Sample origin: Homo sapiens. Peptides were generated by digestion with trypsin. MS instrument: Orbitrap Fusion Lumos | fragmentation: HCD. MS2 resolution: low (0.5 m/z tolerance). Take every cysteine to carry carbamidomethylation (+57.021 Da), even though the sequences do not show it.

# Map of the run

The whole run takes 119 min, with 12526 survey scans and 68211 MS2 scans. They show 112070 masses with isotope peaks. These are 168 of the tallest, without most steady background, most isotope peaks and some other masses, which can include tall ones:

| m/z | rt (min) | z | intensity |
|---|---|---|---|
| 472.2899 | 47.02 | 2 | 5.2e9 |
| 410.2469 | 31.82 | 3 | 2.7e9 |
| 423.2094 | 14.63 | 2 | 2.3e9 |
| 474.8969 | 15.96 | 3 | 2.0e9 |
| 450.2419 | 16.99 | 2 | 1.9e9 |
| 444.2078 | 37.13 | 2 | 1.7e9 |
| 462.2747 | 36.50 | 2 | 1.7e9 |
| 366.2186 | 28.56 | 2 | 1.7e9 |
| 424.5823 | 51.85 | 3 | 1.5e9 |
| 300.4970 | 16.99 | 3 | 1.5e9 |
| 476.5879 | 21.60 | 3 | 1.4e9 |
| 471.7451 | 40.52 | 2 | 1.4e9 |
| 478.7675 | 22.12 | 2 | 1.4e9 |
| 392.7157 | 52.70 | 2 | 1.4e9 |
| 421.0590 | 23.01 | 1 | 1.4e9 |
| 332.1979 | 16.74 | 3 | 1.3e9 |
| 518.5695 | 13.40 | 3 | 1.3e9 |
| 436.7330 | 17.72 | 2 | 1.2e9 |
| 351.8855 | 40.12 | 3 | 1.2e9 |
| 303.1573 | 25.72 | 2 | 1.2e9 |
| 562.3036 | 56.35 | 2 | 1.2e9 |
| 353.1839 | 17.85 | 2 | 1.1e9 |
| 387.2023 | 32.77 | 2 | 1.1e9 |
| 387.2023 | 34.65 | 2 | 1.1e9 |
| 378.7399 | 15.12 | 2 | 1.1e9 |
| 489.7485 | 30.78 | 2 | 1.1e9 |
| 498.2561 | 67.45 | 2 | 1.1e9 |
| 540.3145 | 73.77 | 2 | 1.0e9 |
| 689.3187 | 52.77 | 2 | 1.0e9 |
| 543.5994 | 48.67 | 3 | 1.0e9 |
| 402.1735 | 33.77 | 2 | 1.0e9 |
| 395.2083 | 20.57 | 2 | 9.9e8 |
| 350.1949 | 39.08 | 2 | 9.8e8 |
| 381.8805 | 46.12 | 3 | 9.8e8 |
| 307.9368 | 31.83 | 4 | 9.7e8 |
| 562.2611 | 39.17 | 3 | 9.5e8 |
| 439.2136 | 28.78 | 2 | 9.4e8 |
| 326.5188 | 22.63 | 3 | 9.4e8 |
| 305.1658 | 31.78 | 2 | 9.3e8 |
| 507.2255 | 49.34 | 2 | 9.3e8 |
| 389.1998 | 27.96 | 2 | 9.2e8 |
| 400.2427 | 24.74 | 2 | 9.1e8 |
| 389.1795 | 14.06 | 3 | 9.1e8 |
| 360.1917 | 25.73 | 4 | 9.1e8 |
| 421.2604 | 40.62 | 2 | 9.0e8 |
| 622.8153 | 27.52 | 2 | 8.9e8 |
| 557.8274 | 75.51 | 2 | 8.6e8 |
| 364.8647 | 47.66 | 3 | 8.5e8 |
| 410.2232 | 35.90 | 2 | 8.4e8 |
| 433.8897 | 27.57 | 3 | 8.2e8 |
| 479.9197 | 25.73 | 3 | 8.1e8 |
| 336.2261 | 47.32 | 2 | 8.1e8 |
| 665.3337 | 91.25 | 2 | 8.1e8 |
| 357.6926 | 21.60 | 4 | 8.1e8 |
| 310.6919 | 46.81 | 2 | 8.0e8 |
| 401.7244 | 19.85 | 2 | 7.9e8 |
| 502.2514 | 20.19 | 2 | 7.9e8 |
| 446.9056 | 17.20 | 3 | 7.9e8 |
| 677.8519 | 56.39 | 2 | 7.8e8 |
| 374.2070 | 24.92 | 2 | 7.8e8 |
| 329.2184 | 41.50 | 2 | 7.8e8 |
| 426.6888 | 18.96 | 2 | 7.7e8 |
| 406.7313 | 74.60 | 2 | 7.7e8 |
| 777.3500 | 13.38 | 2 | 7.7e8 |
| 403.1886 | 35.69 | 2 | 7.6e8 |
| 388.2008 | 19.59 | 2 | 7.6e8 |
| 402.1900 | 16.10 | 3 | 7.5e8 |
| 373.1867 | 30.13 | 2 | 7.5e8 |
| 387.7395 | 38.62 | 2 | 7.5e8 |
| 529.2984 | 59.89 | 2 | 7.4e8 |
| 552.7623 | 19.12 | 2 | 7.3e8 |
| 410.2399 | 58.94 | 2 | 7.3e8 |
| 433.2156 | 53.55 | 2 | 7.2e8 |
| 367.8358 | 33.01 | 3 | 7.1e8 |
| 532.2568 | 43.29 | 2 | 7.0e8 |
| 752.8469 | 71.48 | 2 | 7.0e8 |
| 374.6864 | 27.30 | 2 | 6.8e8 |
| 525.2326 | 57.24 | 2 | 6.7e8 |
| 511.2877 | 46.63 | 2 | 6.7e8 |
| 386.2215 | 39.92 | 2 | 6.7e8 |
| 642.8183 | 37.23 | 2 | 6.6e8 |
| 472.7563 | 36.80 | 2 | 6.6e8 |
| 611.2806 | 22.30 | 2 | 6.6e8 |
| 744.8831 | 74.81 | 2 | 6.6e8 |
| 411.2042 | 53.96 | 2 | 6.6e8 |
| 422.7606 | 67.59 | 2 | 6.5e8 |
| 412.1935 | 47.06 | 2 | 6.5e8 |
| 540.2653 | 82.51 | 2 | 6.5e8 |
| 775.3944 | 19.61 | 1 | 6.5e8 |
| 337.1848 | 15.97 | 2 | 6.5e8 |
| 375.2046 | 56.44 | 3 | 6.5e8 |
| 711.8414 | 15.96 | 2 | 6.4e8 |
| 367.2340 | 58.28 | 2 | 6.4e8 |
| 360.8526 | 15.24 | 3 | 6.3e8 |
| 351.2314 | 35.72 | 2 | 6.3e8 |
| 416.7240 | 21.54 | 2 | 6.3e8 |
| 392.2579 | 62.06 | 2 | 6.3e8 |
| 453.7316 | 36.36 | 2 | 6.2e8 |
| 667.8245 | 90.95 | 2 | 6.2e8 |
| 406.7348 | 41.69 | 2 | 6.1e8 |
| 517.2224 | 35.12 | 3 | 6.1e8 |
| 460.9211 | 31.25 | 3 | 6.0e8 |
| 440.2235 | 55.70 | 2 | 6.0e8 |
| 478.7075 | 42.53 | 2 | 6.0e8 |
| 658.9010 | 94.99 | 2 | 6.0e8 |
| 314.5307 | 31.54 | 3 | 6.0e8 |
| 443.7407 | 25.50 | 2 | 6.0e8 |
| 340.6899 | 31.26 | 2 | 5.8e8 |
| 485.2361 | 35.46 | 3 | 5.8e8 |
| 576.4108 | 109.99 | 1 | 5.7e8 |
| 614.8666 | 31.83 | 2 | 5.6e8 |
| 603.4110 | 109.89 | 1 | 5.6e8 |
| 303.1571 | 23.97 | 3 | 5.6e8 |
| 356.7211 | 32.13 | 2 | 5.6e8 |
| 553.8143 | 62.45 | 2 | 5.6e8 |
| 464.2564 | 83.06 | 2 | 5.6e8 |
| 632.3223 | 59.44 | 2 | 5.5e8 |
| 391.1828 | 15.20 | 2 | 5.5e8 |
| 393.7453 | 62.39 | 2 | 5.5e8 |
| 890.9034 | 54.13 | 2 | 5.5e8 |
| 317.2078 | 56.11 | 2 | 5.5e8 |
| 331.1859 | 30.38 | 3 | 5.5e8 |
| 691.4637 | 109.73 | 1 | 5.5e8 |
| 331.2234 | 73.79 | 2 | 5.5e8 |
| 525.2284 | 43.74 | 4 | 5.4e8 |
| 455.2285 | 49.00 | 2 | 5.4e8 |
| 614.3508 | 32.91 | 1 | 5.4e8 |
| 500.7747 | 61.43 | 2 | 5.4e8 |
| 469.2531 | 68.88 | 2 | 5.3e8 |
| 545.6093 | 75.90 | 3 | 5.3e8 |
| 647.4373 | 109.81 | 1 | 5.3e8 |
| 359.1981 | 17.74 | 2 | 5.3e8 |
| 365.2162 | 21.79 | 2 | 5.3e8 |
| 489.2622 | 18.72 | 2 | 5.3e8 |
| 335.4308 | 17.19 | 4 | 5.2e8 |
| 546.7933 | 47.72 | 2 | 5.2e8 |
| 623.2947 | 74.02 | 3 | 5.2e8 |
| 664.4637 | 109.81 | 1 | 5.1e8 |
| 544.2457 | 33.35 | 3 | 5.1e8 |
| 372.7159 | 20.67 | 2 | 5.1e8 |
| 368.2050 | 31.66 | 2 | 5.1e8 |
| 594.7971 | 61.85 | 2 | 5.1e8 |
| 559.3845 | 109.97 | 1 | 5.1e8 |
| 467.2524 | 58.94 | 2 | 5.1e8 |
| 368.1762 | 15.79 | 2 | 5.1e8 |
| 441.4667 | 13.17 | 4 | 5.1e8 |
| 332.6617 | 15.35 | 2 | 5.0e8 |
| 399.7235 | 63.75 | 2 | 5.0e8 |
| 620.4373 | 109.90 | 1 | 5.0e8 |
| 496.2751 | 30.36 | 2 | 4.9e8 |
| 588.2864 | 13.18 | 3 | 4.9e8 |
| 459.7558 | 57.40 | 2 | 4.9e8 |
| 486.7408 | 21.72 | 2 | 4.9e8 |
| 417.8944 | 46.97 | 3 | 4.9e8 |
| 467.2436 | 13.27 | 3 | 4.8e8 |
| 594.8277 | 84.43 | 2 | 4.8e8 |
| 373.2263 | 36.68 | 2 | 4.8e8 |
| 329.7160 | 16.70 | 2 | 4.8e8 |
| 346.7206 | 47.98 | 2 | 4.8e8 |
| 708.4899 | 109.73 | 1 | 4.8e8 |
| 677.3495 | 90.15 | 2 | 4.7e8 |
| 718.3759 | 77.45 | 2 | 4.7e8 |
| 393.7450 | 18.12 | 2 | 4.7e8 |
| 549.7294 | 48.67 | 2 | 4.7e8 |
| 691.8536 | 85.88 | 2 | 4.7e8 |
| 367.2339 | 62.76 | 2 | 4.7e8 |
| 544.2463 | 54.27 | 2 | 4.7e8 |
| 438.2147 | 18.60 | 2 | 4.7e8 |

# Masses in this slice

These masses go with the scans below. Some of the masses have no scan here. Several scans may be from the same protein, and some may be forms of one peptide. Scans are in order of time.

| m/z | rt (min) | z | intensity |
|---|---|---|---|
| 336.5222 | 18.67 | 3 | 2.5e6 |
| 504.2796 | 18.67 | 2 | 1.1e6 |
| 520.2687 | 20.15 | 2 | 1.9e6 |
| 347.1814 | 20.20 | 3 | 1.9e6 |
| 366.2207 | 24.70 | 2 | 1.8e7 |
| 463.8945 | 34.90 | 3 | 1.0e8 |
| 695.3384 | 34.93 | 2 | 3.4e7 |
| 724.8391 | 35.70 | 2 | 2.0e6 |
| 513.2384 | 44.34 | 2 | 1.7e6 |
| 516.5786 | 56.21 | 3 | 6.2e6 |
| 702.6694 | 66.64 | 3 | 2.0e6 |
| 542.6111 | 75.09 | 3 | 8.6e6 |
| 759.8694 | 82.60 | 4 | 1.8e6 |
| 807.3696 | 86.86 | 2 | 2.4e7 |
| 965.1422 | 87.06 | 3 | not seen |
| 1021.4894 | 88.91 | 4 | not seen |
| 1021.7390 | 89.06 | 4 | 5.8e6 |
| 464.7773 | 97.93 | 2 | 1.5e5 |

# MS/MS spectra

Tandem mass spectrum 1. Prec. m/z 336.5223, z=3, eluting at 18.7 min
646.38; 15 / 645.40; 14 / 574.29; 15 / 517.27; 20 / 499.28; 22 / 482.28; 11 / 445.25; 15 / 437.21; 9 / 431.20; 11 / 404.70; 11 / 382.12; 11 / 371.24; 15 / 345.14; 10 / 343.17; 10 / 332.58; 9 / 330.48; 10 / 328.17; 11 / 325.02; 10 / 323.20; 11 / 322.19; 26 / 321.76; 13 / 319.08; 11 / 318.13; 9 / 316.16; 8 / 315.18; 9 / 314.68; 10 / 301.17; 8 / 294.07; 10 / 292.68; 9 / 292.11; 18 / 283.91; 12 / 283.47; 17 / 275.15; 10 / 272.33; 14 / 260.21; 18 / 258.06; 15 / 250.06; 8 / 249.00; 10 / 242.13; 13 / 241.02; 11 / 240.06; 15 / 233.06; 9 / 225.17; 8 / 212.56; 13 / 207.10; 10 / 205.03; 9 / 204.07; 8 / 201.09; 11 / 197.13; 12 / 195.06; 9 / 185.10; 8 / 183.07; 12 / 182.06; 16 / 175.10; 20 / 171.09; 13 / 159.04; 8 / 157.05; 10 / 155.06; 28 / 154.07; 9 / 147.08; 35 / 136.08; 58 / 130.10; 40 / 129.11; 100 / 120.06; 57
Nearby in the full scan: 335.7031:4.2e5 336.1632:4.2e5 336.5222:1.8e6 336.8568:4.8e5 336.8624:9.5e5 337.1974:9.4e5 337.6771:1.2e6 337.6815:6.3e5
Ions assigned: 147.08 is y1 +K, 260.21 is y2 +I, 517.27 is y4 +EQ, 645.40 is y5 +K, 404.70 is y6++ +Y, 129.11 is y1-H2O, 431.20 is b7++ or y7-H2O++, 136.08 is Imm-Y
Likeliest peptide: QAYKEQIK
Chance of being right: 99%
Source protein: DBIRD complex subunit ZNF326 (ZNF326, Q5BKZ1)

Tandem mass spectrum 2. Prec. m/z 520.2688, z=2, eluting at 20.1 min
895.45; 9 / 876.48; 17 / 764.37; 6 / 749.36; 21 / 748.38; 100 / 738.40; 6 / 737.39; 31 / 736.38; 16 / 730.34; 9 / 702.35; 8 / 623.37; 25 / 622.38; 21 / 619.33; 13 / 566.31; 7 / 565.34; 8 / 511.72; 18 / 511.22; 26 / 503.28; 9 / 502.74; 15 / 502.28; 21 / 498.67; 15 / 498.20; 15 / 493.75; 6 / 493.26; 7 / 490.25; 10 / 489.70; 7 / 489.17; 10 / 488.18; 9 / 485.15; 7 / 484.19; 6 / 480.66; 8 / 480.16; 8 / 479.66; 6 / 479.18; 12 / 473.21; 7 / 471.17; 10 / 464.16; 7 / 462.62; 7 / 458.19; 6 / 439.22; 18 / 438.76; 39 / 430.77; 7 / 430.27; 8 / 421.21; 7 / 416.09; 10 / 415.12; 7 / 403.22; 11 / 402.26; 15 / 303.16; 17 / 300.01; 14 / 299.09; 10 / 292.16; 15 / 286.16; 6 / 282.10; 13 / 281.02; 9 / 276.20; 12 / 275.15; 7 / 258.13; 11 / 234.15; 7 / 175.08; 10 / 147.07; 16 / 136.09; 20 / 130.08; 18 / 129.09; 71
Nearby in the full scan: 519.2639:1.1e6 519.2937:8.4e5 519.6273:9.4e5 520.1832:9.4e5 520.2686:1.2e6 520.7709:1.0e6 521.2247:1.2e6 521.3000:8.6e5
Ions assigned: 147.07 is y1 +K, 276.20 is y2 +E, 490.25 is y4 +TI, 619.33 is y5 +E, 748.38 is y6 +E, 876.48 is y7 +K, 438.76 is y7++, 292.16 is b2 +YK, 421.21 is b3 +E, 764.37 is b6 +ETI, 129.09 is y1-H2O, 258.13 is y2-H2O, 473.21 is y4-NH3, 730.34 is y6-H2O, 275.15 is b2-NH3, 736.38 is a6, 511.22 is precursor-H2O++, 749.36 is y6 isotope
Likeliest peptide: YKEETIEK
Chance of being right: 90%
Source protein: Large ribosomal subunit protein uL24 (RPL26, P61254)

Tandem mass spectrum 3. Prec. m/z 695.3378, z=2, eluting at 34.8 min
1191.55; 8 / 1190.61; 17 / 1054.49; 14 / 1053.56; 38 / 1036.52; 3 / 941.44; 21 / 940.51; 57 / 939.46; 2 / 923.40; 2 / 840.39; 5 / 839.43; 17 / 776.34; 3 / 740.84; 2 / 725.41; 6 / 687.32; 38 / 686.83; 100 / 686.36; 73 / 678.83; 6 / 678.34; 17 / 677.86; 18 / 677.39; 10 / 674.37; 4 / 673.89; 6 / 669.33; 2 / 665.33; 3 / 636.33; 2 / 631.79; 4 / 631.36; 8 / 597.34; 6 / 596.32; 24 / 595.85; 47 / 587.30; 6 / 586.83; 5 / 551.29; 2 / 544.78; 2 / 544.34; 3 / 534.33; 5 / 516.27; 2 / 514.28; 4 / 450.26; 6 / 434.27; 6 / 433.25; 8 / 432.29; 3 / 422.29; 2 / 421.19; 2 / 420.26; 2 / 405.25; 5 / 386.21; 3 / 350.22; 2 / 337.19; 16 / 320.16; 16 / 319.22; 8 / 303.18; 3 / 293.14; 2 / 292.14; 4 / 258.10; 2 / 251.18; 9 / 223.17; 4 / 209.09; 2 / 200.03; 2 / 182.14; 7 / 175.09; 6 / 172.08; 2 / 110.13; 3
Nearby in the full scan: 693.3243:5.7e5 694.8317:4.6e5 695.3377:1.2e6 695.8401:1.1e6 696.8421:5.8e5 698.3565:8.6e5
Ions assigned: 175.09 is y1 +R, 303.18 is y2 +Q, 434.27 is y3 +M, 597.34 is y4 +Y, 725.41 is y5 +Q, 839.43 is y6 +N, 420.26 is y6++, 940.51 is y7 +T, 1053.56 is y8 +L, 1190.61 is y9 +H, 595.85 is y9++, 631.36 is y10++ +A, 337.19 is b3 +QAH, 450.26 is b4 +L, 551.29 is b5 +T, 665.33 is b6 +N, 923.40 is y7-NH3, 1036.52 is y8-NH3, 182.14 is b2-H2O, 319.22 is b3-H2O, 320.16 is b3-NH3, 432.29 is b4-H2O, 433.25 is b4-NH3, 534.33 is b5-NH3, 776.34 is b7-NH3, 939.46 is b8-NH3, 172.08 is a2, 422.29 is a4, 686.36 is precursor-H2O++, 110.13 is Imm-H, 840.39 is y6 isotope, 941.44 is y7 isotope, 1054.49 is y8 isotope, 1191.55 is y9 isotope
Likeliest peptide: QAHLTNQYMQR
Chance of being right: 99%
Source protein: Polyadenylate-binding protein 1 (PABPC1, P11940)

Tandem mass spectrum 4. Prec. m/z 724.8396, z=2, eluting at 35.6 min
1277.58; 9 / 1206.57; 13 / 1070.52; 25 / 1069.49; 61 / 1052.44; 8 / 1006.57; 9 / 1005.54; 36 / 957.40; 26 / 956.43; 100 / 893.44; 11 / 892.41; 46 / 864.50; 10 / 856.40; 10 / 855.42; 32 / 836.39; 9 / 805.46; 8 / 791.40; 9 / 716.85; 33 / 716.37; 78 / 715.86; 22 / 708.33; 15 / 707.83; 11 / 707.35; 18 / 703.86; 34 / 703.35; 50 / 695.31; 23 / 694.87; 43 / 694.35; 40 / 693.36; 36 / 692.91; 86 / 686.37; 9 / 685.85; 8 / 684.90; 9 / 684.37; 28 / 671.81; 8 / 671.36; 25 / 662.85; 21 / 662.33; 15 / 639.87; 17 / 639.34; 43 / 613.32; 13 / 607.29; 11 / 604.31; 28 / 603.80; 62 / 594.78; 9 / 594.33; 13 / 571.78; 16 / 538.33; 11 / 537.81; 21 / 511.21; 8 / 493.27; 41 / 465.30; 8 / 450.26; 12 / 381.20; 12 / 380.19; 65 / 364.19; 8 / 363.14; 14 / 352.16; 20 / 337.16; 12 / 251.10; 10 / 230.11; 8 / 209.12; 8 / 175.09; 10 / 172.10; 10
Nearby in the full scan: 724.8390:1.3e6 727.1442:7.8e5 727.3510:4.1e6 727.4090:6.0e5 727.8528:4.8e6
Ions assigned: 175.09 is y1 +R, 450.26 is y3 +M(+15.99)Q, 613.32 is y4 +Y, 855.42 is y6 +NQ, 956.43 is y7 +T, 1069.49 is y8 +L, 1206.57 is y9 +H, 603.80 is y9++, 1277.58 is y10 +A, 639.34 is y10++, 172.10 is b1 +(+43.01)-Q, 380.19 is b3 +AH, 493.27 is b4 +L, 594.33 is b5 +T, 836.39 is b7 +NQ, 1052.44 is y8-NH3, 363.14 is b3-NH3, 352.16 is a3, 465.30 is a4, 715.86 is precursor-H2O++, 381.20 is b3 isotope, 856.40 is y6 isotope, 957.40 is y7 isotope, 1070.52 is y8 isotope
Likeliest peptide: (+43.01)-QAHLTNQYM(+15.99)QR
Chance of being right: 90%
Source protein: Polyadenylate-binding protein 1 (PABPC1, P11940)

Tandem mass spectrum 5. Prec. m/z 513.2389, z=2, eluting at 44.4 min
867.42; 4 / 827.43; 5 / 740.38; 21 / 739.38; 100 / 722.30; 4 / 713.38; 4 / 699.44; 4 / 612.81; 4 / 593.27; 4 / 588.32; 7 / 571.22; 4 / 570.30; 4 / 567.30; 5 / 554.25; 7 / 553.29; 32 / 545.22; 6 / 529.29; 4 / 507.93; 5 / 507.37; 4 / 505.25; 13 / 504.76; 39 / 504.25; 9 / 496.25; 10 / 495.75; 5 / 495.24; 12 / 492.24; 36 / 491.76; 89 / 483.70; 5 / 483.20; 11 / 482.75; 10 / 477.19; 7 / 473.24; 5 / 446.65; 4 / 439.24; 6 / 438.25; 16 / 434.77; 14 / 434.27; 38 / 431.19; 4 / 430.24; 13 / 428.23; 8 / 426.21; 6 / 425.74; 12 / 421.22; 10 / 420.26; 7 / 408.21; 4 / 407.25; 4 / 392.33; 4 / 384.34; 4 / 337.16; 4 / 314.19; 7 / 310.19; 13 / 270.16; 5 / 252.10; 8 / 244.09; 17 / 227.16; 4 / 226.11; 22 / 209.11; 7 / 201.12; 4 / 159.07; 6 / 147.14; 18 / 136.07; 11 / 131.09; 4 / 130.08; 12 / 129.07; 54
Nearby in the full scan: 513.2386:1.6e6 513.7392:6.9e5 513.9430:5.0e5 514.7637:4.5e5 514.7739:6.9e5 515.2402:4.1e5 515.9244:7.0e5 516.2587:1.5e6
Ions assigned: 147.14 is y1 +K, 310.19 is y2 +Y, 438.25 is y3 +Q, 553.29 is y4 +D, 739.38 is y5 +W, 867.42 is y6 +K, 434.27 is y6++, 473.24 is b3 +(+43.01)-DKW, 588.32 is b4 +D, 129.07 is y1-H2O, 420.26 is y3-H2O, 421.22 is y3-NH3, 722.30 is y5-NH3, 270.16 is b2-NH3, 570.30 is b4-H2O, 571.22 is b4-NH3, 504.25 is precursor-H2O++, 136.07 is Imm-Y, 439.24 is y3 isotope, 554.25 is y4 isotope, 740.38 is y5 isotope
Likeliest peptide: (+43.01)-DKWDQYK
Chance of being right: 85%
Also possible: none of these, probability 15%
Source protein: Calcium homeostasis endoplasmic reticulum protein (CHERP, Q8IWX8)

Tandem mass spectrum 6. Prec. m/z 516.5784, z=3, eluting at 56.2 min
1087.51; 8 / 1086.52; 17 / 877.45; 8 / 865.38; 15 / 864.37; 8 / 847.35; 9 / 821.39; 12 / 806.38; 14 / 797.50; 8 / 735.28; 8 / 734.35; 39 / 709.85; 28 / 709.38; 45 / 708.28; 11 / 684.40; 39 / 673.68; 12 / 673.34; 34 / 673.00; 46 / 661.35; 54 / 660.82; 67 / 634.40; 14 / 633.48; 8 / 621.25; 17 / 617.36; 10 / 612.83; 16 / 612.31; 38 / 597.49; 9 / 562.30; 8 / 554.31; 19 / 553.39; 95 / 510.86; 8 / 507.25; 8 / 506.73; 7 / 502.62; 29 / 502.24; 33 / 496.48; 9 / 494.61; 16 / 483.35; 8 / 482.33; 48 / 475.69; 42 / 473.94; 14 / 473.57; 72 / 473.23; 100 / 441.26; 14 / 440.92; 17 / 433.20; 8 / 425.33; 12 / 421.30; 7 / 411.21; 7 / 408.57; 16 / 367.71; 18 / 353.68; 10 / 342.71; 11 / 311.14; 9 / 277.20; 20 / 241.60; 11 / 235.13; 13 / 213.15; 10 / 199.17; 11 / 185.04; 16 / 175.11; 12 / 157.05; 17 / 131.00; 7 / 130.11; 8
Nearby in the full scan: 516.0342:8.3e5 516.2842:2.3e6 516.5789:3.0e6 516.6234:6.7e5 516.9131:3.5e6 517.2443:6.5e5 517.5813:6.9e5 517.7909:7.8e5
Ions assigned: 175.11 is y1 +R, 425.33 is y3 +HL, 213.15 is y3++, 482.33 is y4 +G, 553.39 is y5 +A, 277.20 is y5++, 684.40 is y6 +M, 342.71 is y6++, 797.50 is y7 +L, 1086.52 is y9 +CE, 612.31 is y10++ +H, 660.82 is y11++ +P, 441.26 is y11+++, 709.38 is y12++ +P, 473.23 is y12+++, 864.37 is b7, 562.30 is b10++ +MAG, 157.05 is y1-H2O, 510.86 is precursor-H2O+++, 483.35 is y4 isotope, 554.31 is y5 isotope, 1087.51 is y9 isotope
Likeliest peptide: (+43.01)-SPPHCELMAGHLR
Chance of being right: 85%
Also possible: none of these, probability 15%
Source protein: Calcium homeostasis endoplasmic reticulum protein (CHERP, Q8IWX8)

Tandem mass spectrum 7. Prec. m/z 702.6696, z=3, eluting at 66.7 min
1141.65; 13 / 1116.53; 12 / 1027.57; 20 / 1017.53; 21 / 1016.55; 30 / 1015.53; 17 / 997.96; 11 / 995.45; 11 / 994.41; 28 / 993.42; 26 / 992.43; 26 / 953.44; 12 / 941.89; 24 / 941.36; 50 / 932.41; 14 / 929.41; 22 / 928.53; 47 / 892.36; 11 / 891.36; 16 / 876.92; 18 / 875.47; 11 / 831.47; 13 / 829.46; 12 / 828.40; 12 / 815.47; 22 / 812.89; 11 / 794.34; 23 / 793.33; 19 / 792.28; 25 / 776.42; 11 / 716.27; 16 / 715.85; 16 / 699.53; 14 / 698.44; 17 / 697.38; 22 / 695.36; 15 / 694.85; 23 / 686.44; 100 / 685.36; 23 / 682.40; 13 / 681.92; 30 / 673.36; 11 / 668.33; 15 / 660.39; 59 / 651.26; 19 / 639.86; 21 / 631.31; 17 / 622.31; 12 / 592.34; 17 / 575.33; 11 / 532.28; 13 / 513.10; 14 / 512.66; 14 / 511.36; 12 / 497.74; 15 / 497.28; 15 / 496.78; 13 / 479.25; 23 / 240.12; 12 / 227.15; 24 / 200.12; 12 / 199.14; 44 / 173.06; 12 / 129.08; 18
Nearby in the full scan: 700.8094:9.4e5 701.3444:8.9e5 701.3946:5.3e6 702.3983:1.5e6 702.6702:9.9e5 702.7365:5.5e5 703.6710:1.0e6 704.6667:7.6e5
Ions assigned: 792.28 is y6, 891.36 is y7 +V, 992.43 is y8 +T, 496.78 is y8++, 227.15 is b2 +II, 1015.53 is b9, 715.85 is b13++, 129.08 is y1-H2O, 941.36 is b8-NH3, 199.14 is a2, 892.36 is y7 isotope
Likeliest peptide: IIEKDVMEGVTVDDHM(+15.99)MK
Chance of being right: 55%
Also possible: IIEKDVMEGVTVDDHMM(+15.99)K, probability 45%
The site of the modification is ambiguous.
Source protein: DBIRD complex subunit ZNF326 (ZNF326, Q5BKZ1)

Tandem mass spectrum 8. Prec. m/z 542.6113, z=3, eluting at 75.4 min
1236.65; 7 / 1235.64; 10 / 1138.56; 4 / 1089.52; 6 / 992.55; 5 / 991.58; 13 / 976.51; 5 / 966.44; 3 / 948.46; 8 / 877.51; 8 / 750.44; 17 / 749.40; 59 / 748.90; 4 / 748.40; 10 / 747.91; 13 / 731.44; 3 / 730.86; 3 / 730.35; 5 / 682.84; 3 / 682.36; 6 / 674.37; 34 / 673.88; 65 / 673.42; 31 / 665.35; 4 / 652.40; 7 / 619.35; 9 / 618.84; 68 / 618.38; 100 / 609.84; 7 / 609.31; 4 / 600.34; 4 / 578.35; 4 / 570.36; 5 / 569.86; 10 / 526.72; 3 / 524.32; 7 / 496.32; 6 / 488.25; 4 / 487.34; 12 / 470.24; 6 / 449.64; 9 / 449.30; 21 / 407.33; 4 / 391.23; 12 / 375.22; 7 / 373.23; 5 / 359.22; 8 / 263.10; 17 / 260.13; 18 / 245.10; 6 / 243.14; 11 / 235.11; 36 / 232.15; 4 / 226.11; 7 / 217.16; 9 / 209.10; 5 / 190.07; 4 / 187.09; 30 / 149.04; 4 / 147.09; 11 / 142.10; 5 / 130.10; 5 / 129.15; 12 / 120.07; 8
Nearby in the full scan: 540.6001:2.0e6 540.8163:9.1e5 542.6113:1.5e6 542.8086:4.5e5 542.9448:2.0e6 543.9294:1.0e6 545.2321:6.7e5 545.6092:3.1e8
Ions assigned: 147.09 is y1 +K, 260.13 is y2 +I, 407.33 is y3 +F, 652.40 is y6 +SGT, 749.40 is y7 +P, 991.58 is y9 +NK, 496.32 is y9++, 1138.56 is y10 +F, 569.86 is y10++, 1235.64 is y11 +P, 618.38 is y11++, 682.36 is y12++ +Q, 747.91 is y13++ +M, 263.10 is b2 +MM, 391.23 is b3 +Q, 129.15 is y1-H2O, 243.14 is y2-NH3, 487.34 is y9-H2O++, 609.31 is y11-H2O++, 673.42 is y12-H2O++, 245.10 is b2-H2O, 373.23 is b3-H2O, 470.24 is b4-H2O, 235.11 is a2, 120.07 is Imm-F, 750.44 is y7 isotope, 992.55 is y9 isotope, 1236.65 is y11 isotope
Likeliest peptide: MMQPFNKPSGTFIK
Chance of being right: 99%
Source protein: DBIRD complex subunit ZNF326 (ZNF326, Q5BKZ1)

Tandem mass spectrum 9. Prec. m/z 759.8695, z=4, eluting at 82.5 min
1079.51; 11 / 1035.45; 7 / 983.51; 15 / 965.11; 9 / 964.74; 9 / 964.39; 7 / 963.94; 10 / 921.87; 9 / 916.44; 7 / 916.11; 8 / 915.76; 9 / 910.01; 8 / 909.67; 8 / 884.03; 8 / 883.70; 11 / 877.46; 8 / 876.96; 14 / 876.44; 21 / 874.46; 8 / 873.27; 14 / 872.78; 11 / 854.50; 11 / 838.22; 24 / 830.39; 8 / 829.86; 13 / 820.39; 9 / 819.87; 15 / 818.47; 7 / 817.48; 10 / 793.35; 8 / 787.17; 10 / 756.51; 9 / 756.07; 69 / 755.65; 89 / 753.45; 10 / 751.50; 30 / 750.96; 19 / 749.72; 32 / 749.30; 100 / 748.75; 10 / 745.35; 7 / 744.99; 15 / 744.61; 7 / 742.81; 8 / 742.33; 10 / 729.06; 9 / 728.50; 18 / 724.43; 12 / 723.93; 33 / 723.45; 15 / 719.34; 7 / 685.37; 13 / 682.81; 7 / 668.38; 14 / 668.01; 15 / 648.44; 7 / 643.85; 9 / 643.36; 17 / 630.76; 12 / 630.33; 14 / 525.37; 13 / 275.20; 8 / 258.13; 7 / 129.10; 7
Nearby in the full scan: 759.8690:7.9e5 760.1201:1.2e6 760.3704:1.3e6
Ions assigned: 275.20 is y2 +QK, 525.37 is y4 +HI, 753.45 is y6 +LD, 854.50 is y7 +T, 983.51 is y8 +E, 819.87 is y14++, 876.44 is y15++ +L, 787.17 is y20+++, 829.86 is y21+++ +K, 793.35 is b6, 1035.45 is b8 +IE, 643.36 is b10++ +LH, 963.94 is b16++, 728.50 is b18+++ +QE, 838.22 is b21+++ +TLD, 884.03 is b22+++ +H, 964.39 is b24+++ +IQ, 129.10 is y1-H2O, 258.13 is y2-NH3, 668.38 is y11++ or y17+++
Likeliest peptide: (+43.01)-TFEEKDIELHLESSSHQETLDHIQK
Chance of being right: 75%
Also possible: none of these, probability 25%
Source protein: DBIRD complex subunit ZNF326 (ZNF326, Q5BKZ1), if the peptide is right

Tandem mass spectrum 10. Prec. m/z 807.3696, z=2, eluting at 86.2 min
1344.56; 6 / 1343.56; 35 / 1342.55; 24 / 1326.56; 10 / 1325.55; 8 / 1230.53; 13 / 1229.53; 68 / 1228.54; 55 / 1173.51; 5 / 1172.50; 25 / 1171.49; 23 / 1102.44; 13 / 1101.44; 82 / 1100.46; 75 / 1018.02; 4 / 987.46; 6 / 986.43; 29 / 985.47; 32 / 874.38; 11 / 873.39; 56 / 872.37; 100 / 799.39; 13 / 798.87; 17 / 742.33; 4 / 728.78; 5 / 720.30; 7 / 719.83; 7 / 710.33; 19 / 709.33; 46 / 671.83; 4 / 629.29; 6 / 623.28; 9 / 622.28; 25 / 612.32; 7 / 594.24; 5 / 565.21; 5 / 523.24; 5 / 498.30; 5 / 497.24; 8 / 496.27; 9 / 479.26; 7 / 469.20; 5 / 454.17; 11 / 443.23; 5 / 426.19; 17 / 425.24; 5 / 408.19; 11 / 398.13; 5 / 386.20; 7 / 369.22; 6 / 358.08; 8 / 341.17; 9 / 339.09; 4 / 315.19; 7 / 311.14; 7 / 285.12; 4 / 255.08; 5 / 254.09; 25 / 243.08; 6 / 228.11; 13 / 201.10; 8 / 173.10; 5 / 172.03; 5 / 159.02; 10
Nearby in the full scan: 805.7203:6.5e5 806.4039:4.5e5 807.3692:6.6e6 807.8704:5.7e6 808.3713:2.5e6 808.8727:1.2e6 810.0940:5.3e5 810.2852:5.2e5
Ions assigned: no ion series assigned
Likeliest peptide: unassigned

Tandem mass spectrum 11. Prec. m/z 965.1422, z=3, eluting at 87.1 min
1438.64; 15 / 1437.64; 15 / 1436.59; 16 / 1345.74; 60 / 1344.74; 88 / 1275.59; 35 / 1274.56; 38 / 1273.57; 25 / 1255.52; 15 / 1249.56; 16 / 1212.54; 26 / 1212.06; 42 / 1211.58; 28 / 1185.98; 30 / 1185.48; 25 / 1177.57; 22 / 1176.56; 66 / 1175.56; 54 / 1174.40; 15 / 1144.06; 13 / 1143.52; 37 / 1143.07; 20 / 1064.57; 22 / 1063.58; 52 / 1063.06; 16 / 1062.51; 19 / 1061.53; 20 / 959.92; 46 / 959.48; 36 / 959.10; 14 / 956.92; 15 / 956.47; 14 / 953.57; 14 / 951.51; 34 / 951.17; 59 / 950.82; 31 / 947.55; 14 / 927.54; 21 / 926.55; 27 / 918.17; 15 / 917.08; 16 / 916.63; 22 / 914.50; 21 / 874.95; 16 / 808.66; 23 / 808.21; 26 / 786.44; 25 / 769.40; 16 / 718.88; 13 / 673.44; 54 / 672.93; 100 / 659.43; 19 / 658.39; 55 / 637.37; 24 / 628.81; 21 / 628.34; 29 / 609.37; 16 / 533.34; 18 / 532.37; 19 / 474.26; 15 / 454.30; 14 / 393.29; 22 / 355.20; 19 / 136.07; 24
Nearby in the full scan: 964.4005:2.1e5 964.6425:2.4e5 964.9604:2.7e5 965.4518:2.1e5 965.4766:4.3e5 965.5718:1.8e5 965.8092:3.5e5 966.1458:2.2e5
Ions assigned: 926.55 is y8, 1063.58 is y9 +H, 532.37 is y9++, 1176.56 is y10 +L, 1344.74 is y12 +PA, 672.93 is y12++, 1063.06 is y19++, 1143.52 is y20++ +C, 1212.06 is y21++ +H, 808.21 is y21+++, 874.95 is y23+++ +TV, 609.37 is b5, 769.40 is b6 +C, 1174.40 is b10, 1273.57 is b11 +V, 637.37 is b11++, 1436.59 is b12 +Y, 718.88 is b12++, 1185.48 is b21++, 1249.56 is b22++ +Q, 355.20 is b3-H2O, 454.30 is b4-H2O, 1255.52 is b11-H2O, 959.48 is precursor-H2O+++, 136.07 is Imm-Y, 1064.57 is y9 isotope, 1177.57 is y10 isotope, 1345.74 is y12 isotope, 1437.64 is b12 isotope
Likeliest peptide: (+43.01)-VETVHCSACSVYIPALHSSVQQHLK
Chance of being right: 35%
Also possible: none of these, probability 65%
Source protein: DBIRD complex subunit ZNF326 (ZNF326, Q5BKZ1), if the peptide is right

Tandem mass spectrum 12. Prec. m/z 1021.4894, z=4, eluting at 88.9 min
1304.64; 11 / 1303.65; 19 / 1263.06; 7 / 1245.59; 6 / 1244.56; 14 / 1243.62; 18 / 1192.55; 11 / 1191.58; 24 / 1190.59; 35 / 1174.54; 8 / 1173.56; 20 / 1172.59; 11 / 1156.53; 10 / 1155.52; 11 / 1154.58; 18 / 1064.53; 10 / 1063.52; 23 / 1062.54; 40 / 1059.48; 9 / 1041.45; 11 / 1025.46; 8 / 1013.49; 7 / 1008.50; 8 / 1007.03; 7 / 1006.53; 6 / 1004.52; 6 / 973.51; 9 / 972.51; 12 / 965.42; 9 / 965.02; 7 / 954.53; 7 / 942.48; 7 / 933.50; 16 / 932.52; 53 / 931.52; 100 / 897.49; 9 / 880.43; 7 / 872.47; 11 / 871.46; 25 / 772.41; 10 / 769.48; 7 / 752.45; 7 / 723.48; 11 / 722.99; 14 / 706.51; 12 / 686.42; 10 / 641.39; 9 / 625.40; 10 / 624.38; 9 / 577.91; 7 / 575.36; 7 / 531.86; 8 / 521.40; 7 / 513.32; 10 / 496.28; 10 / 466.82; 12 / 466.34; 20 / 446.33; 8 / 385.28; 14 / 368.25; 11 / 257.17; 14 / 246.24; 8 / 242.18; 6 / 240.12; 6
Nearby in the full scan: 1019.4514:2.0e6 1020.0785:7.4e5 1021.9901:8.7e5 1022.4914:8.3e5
Ions assigned: 246.24 is y2 +VK, 446.33 is y4 +AE, 575.36 is y5 +E, 706.51 is y6 +M, 931.52 is y8 +PQ, 466.34 is y8++, 1062.54 is y9 +M, 531.86 is y9++, 1190.59 is y10 +Q, 1303.65 is y11 +L, 496.28 is b4, 625.40 is b5 +E, 772.41 is b6 +F, 871.46 is b7 +V, 972.51 is b8 +T, 1059.48 is b9 +S, 1172.59 is b10 +L, 1243.62 is b11 +A, 686.42 is b12++ +Q, 942.48 is b16++, 1006.53 is b17++ +Q, 1173.56 is y10-NH3, 954.53 is b8-H2O, 1041.45 is b9-H2O, 1154.58 is b10-H2O, 872.47 is b7 isotope, 932.52 is y8 isotope, 973.51 is b8 isotope, 1063.52 is y9 isotope, 1155.52 is b10-H2O isotope, 1174.54 is y10-NH3 isotope, 1191.58 is y10 isotope, 1244.56 is b11 isotope, 1304.64 is y11 isotope
Likeliest peptide: TQHEEFVTSLAQQQQQQQQQQQQLQMPQMEAEVK
Chance of being right: 99%
Source protein: Calcium homeostasis endoplasmic reticulum protein (CHERP, Q8IWX8)

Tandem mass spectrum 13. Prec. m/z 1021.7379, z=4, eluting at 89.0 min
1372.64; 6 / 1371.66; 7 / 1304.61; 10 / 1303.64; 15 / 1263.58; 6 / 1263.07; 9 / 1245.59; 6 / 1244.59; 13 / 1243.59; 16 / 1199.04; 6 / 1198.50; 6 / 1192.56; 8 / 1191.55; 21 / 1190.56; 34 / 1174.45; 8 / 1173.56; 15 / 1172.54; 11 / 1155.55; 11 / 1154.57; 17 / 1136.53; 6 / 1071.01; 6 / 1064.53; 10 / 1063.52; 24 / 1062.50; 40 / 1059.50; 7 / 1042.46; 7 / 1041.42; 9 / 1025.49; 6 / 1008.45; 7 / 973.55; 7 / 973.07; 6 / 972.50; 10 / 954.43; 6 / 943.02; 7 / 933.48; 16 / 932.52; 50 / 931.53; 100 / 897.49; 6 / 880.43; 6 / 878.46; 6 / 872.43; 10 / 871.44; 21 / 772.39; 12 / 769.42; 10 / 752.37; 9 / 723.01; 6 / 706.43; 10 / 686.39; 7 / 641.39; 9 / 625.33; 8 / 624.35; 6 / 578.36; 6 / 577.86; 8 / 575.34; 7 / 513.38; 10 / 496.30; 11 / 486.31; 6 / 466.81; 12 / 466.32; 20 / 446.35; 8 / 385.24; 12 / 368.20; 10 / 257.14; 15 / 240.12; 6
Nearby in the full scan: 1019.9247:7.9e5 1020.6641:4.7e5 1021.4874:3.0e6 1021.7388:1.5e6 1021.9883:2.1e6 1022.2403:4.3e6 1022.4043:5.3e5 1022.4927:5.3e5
Ions assigned: 446.35 is y4, 575.34 is y5 +E, 706.43 is y6 +M, 931.53 is y8 +PQ, 466.32 is y8++, 1062.50 is y9 +M, 1190.56 is y10 +Q, 1303.64 is y11 +L, 496.30 is b4, 625.33 is b5 +E, 772.39 is b6 +F, 871.44 is b7 +V, 972.50 is b8 +T, 1059.50 is b9 +S, 1172.54 is b10 +L, 1243.59 is b11 +A, 1371.66 is b12 +Q, 686.39 is b12++, 878.46 is b15++ +QQQ, 1199.04 is b20++, 1263.07 is b21++ +Q, 1173.56 is y10-NH3, 954.43 is b8-H2O, 1041.42 is b9-H2O, 1154.57 is b10-H2O, 872.43 is b7 isotope, 932.52 is y8 isotope, 1063.52 is y9 isotope, 1174.45 is y10-NH3 isotope, 1191.55 is y10 isotope, 1244.59 is b11 isotope, 1304.61 is y11 isotope, 1372.64 is b12 isotope
Likeliest peptide: TQHEEFVTSLAQQQQQQQQQQQQLQMPQMEAEVK as its M+1 isotope
Chance of being right: 40%
Also possible: TQHEEFVTSLAQQQQQ(+0.98)QQQQQQQLQMPQMEAEVK, probability 10%; none of these, probability 50%
Source protein: Calcium homeostasis endoplasmic reticulum protein (CHERP, Q8IWX8), if the peptide is right

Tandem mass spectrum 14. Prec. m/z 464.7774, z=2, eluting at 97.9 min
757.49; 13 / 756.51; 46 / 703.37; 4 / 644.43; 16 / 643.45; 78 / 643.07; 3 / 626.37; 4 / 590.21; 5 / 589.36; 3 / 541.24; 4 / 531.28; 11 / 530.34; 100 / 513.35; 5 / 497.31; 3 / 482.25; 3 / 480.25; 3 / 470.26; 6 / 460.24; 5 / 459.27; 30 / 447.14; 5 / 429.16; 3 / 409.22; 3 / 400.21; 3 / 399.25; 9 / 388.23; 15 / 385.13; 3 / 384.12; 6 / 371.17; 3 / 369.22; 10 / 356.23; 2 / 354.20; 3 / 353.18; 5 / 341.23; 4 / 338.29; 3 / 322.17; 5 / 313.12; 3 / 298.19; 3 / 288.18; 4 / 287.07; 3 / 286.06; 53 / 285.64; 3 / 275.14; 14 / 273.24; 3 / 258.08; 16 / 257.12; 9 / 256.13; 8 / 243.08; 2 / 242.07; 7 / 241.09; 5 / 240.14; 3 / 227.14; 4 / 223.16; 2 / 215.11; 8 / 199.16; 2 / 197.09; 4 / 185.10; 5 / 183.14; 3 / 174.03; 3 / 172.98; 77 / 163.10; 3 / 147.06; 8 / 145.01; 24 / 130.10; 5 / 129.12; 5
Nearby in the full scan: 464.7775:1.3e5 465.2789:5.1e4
Ions assigned: 147.06 is y1 +K, 275.14 is y2 +Q, 388.23 is y3 +L, 459.27 is y4 +A, 530.34 is y5 +A, 643.45 is y6 +L, 756.51 is y7 +L, 172.98 is b1 +(+43.01)-E, 286.06 is b2 +L, 399.25 is b3 +L, 470.26 is b4 +A, 541.24 is b5 +A, 129.12 is y1-H2O, 257.12 is y2-H2O, 145.01 is a1, 258.08 is a2 or y2-NH3, 400.21 is b3 isotope, 460.24 is y4 isotope, 531.28 is y5 isotope, 644.43 is y6 isotope, 757.49 is y7 isotope
Likeliest peptide: (+43.01)-ELLAALQK
Chance of being right: 90%
Source protein: Calcium homeostasis endoplasmic reticulum protein (CHERP, Q8IWX8)

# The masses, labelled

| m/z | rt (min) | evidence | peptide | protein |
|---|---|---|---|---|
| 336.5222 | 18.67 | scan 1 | QAYKEQIK | ZNF326 |
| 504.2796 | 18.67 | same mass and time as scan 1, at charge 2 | QAYKEQIK | ZNF326 |
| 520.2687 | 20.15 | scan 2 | YKEETIEK | RPL26 |
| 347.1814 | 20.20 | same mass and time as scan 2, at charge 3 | YKEETIEK | RPL26 |
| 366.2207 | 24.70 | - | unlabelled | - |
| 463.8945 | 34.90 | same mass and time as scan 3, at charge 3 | QAHLTNQYMQR | PABPC1 |
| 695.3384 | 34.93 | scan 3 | QAHLTNQYMQR | PABPC1 |
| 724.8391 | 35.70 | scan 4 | (+43.01)-QAHLTNQYM(+15.99)QR | PABPC1 |
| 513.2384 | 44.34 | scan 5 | (+43.01)-DKWDQYK | CHERP |
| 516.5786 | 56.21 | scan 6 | (+43.01)-SPPHCELMAGHLR | CHERP |
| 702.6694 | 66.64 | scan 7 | IIEKDVMEGVTVDDHM(+15.99)MK (site uncertain) | ZNF326 |
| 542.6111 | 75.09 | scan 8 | MMQPFNKPSGTFIK | ZNF326 |
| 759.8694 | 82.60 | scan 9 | (+43.01)-TFEEKDIELHLESSSHQETLDHIQK (uncertain) | ZNF326, if the peptide is right |
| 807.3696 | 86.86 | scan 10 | unlabelled | - |
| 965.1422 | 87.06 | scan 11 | (+43.01)-VETVHCSACSVYIPALHSSVQQHLK (only a guess) | ZNF326, if the peptide is right |
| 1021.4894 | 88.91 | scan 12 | TQHEEFVTSLAQQQQQQQQQQQQLQMPQMEAEVK | CHERP |
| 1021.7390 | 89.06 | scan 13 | TQHEEFVTSLAQQQQQQQQQQQQLQMPQMEAEVK as its M+1 isotope (only a guess) | CHERP, if the peptide is right |
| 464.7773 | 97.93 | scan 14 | (+43.01)-ELLAALQK | CHERP |

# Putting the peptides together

- Scans 1, 7 and 8: 3 peptides of DBIRD complex subunit ZNF326 (ZNF326, Q5BKZ1). These scans cover residues 241-254, 384-401 and 435-442 of its 582 residues. Scans 9 and 11 may belong here too.
- Scans 5, 6, 12 and 14: 4 peptides of Calcium homeostasis endoplasmic reticulum protein (CHERP, Q8IWX8). These scans cover residues 186-198, 232-239, 319-352 and 878-884 of its 916 residues. Scan 13 may belong here too.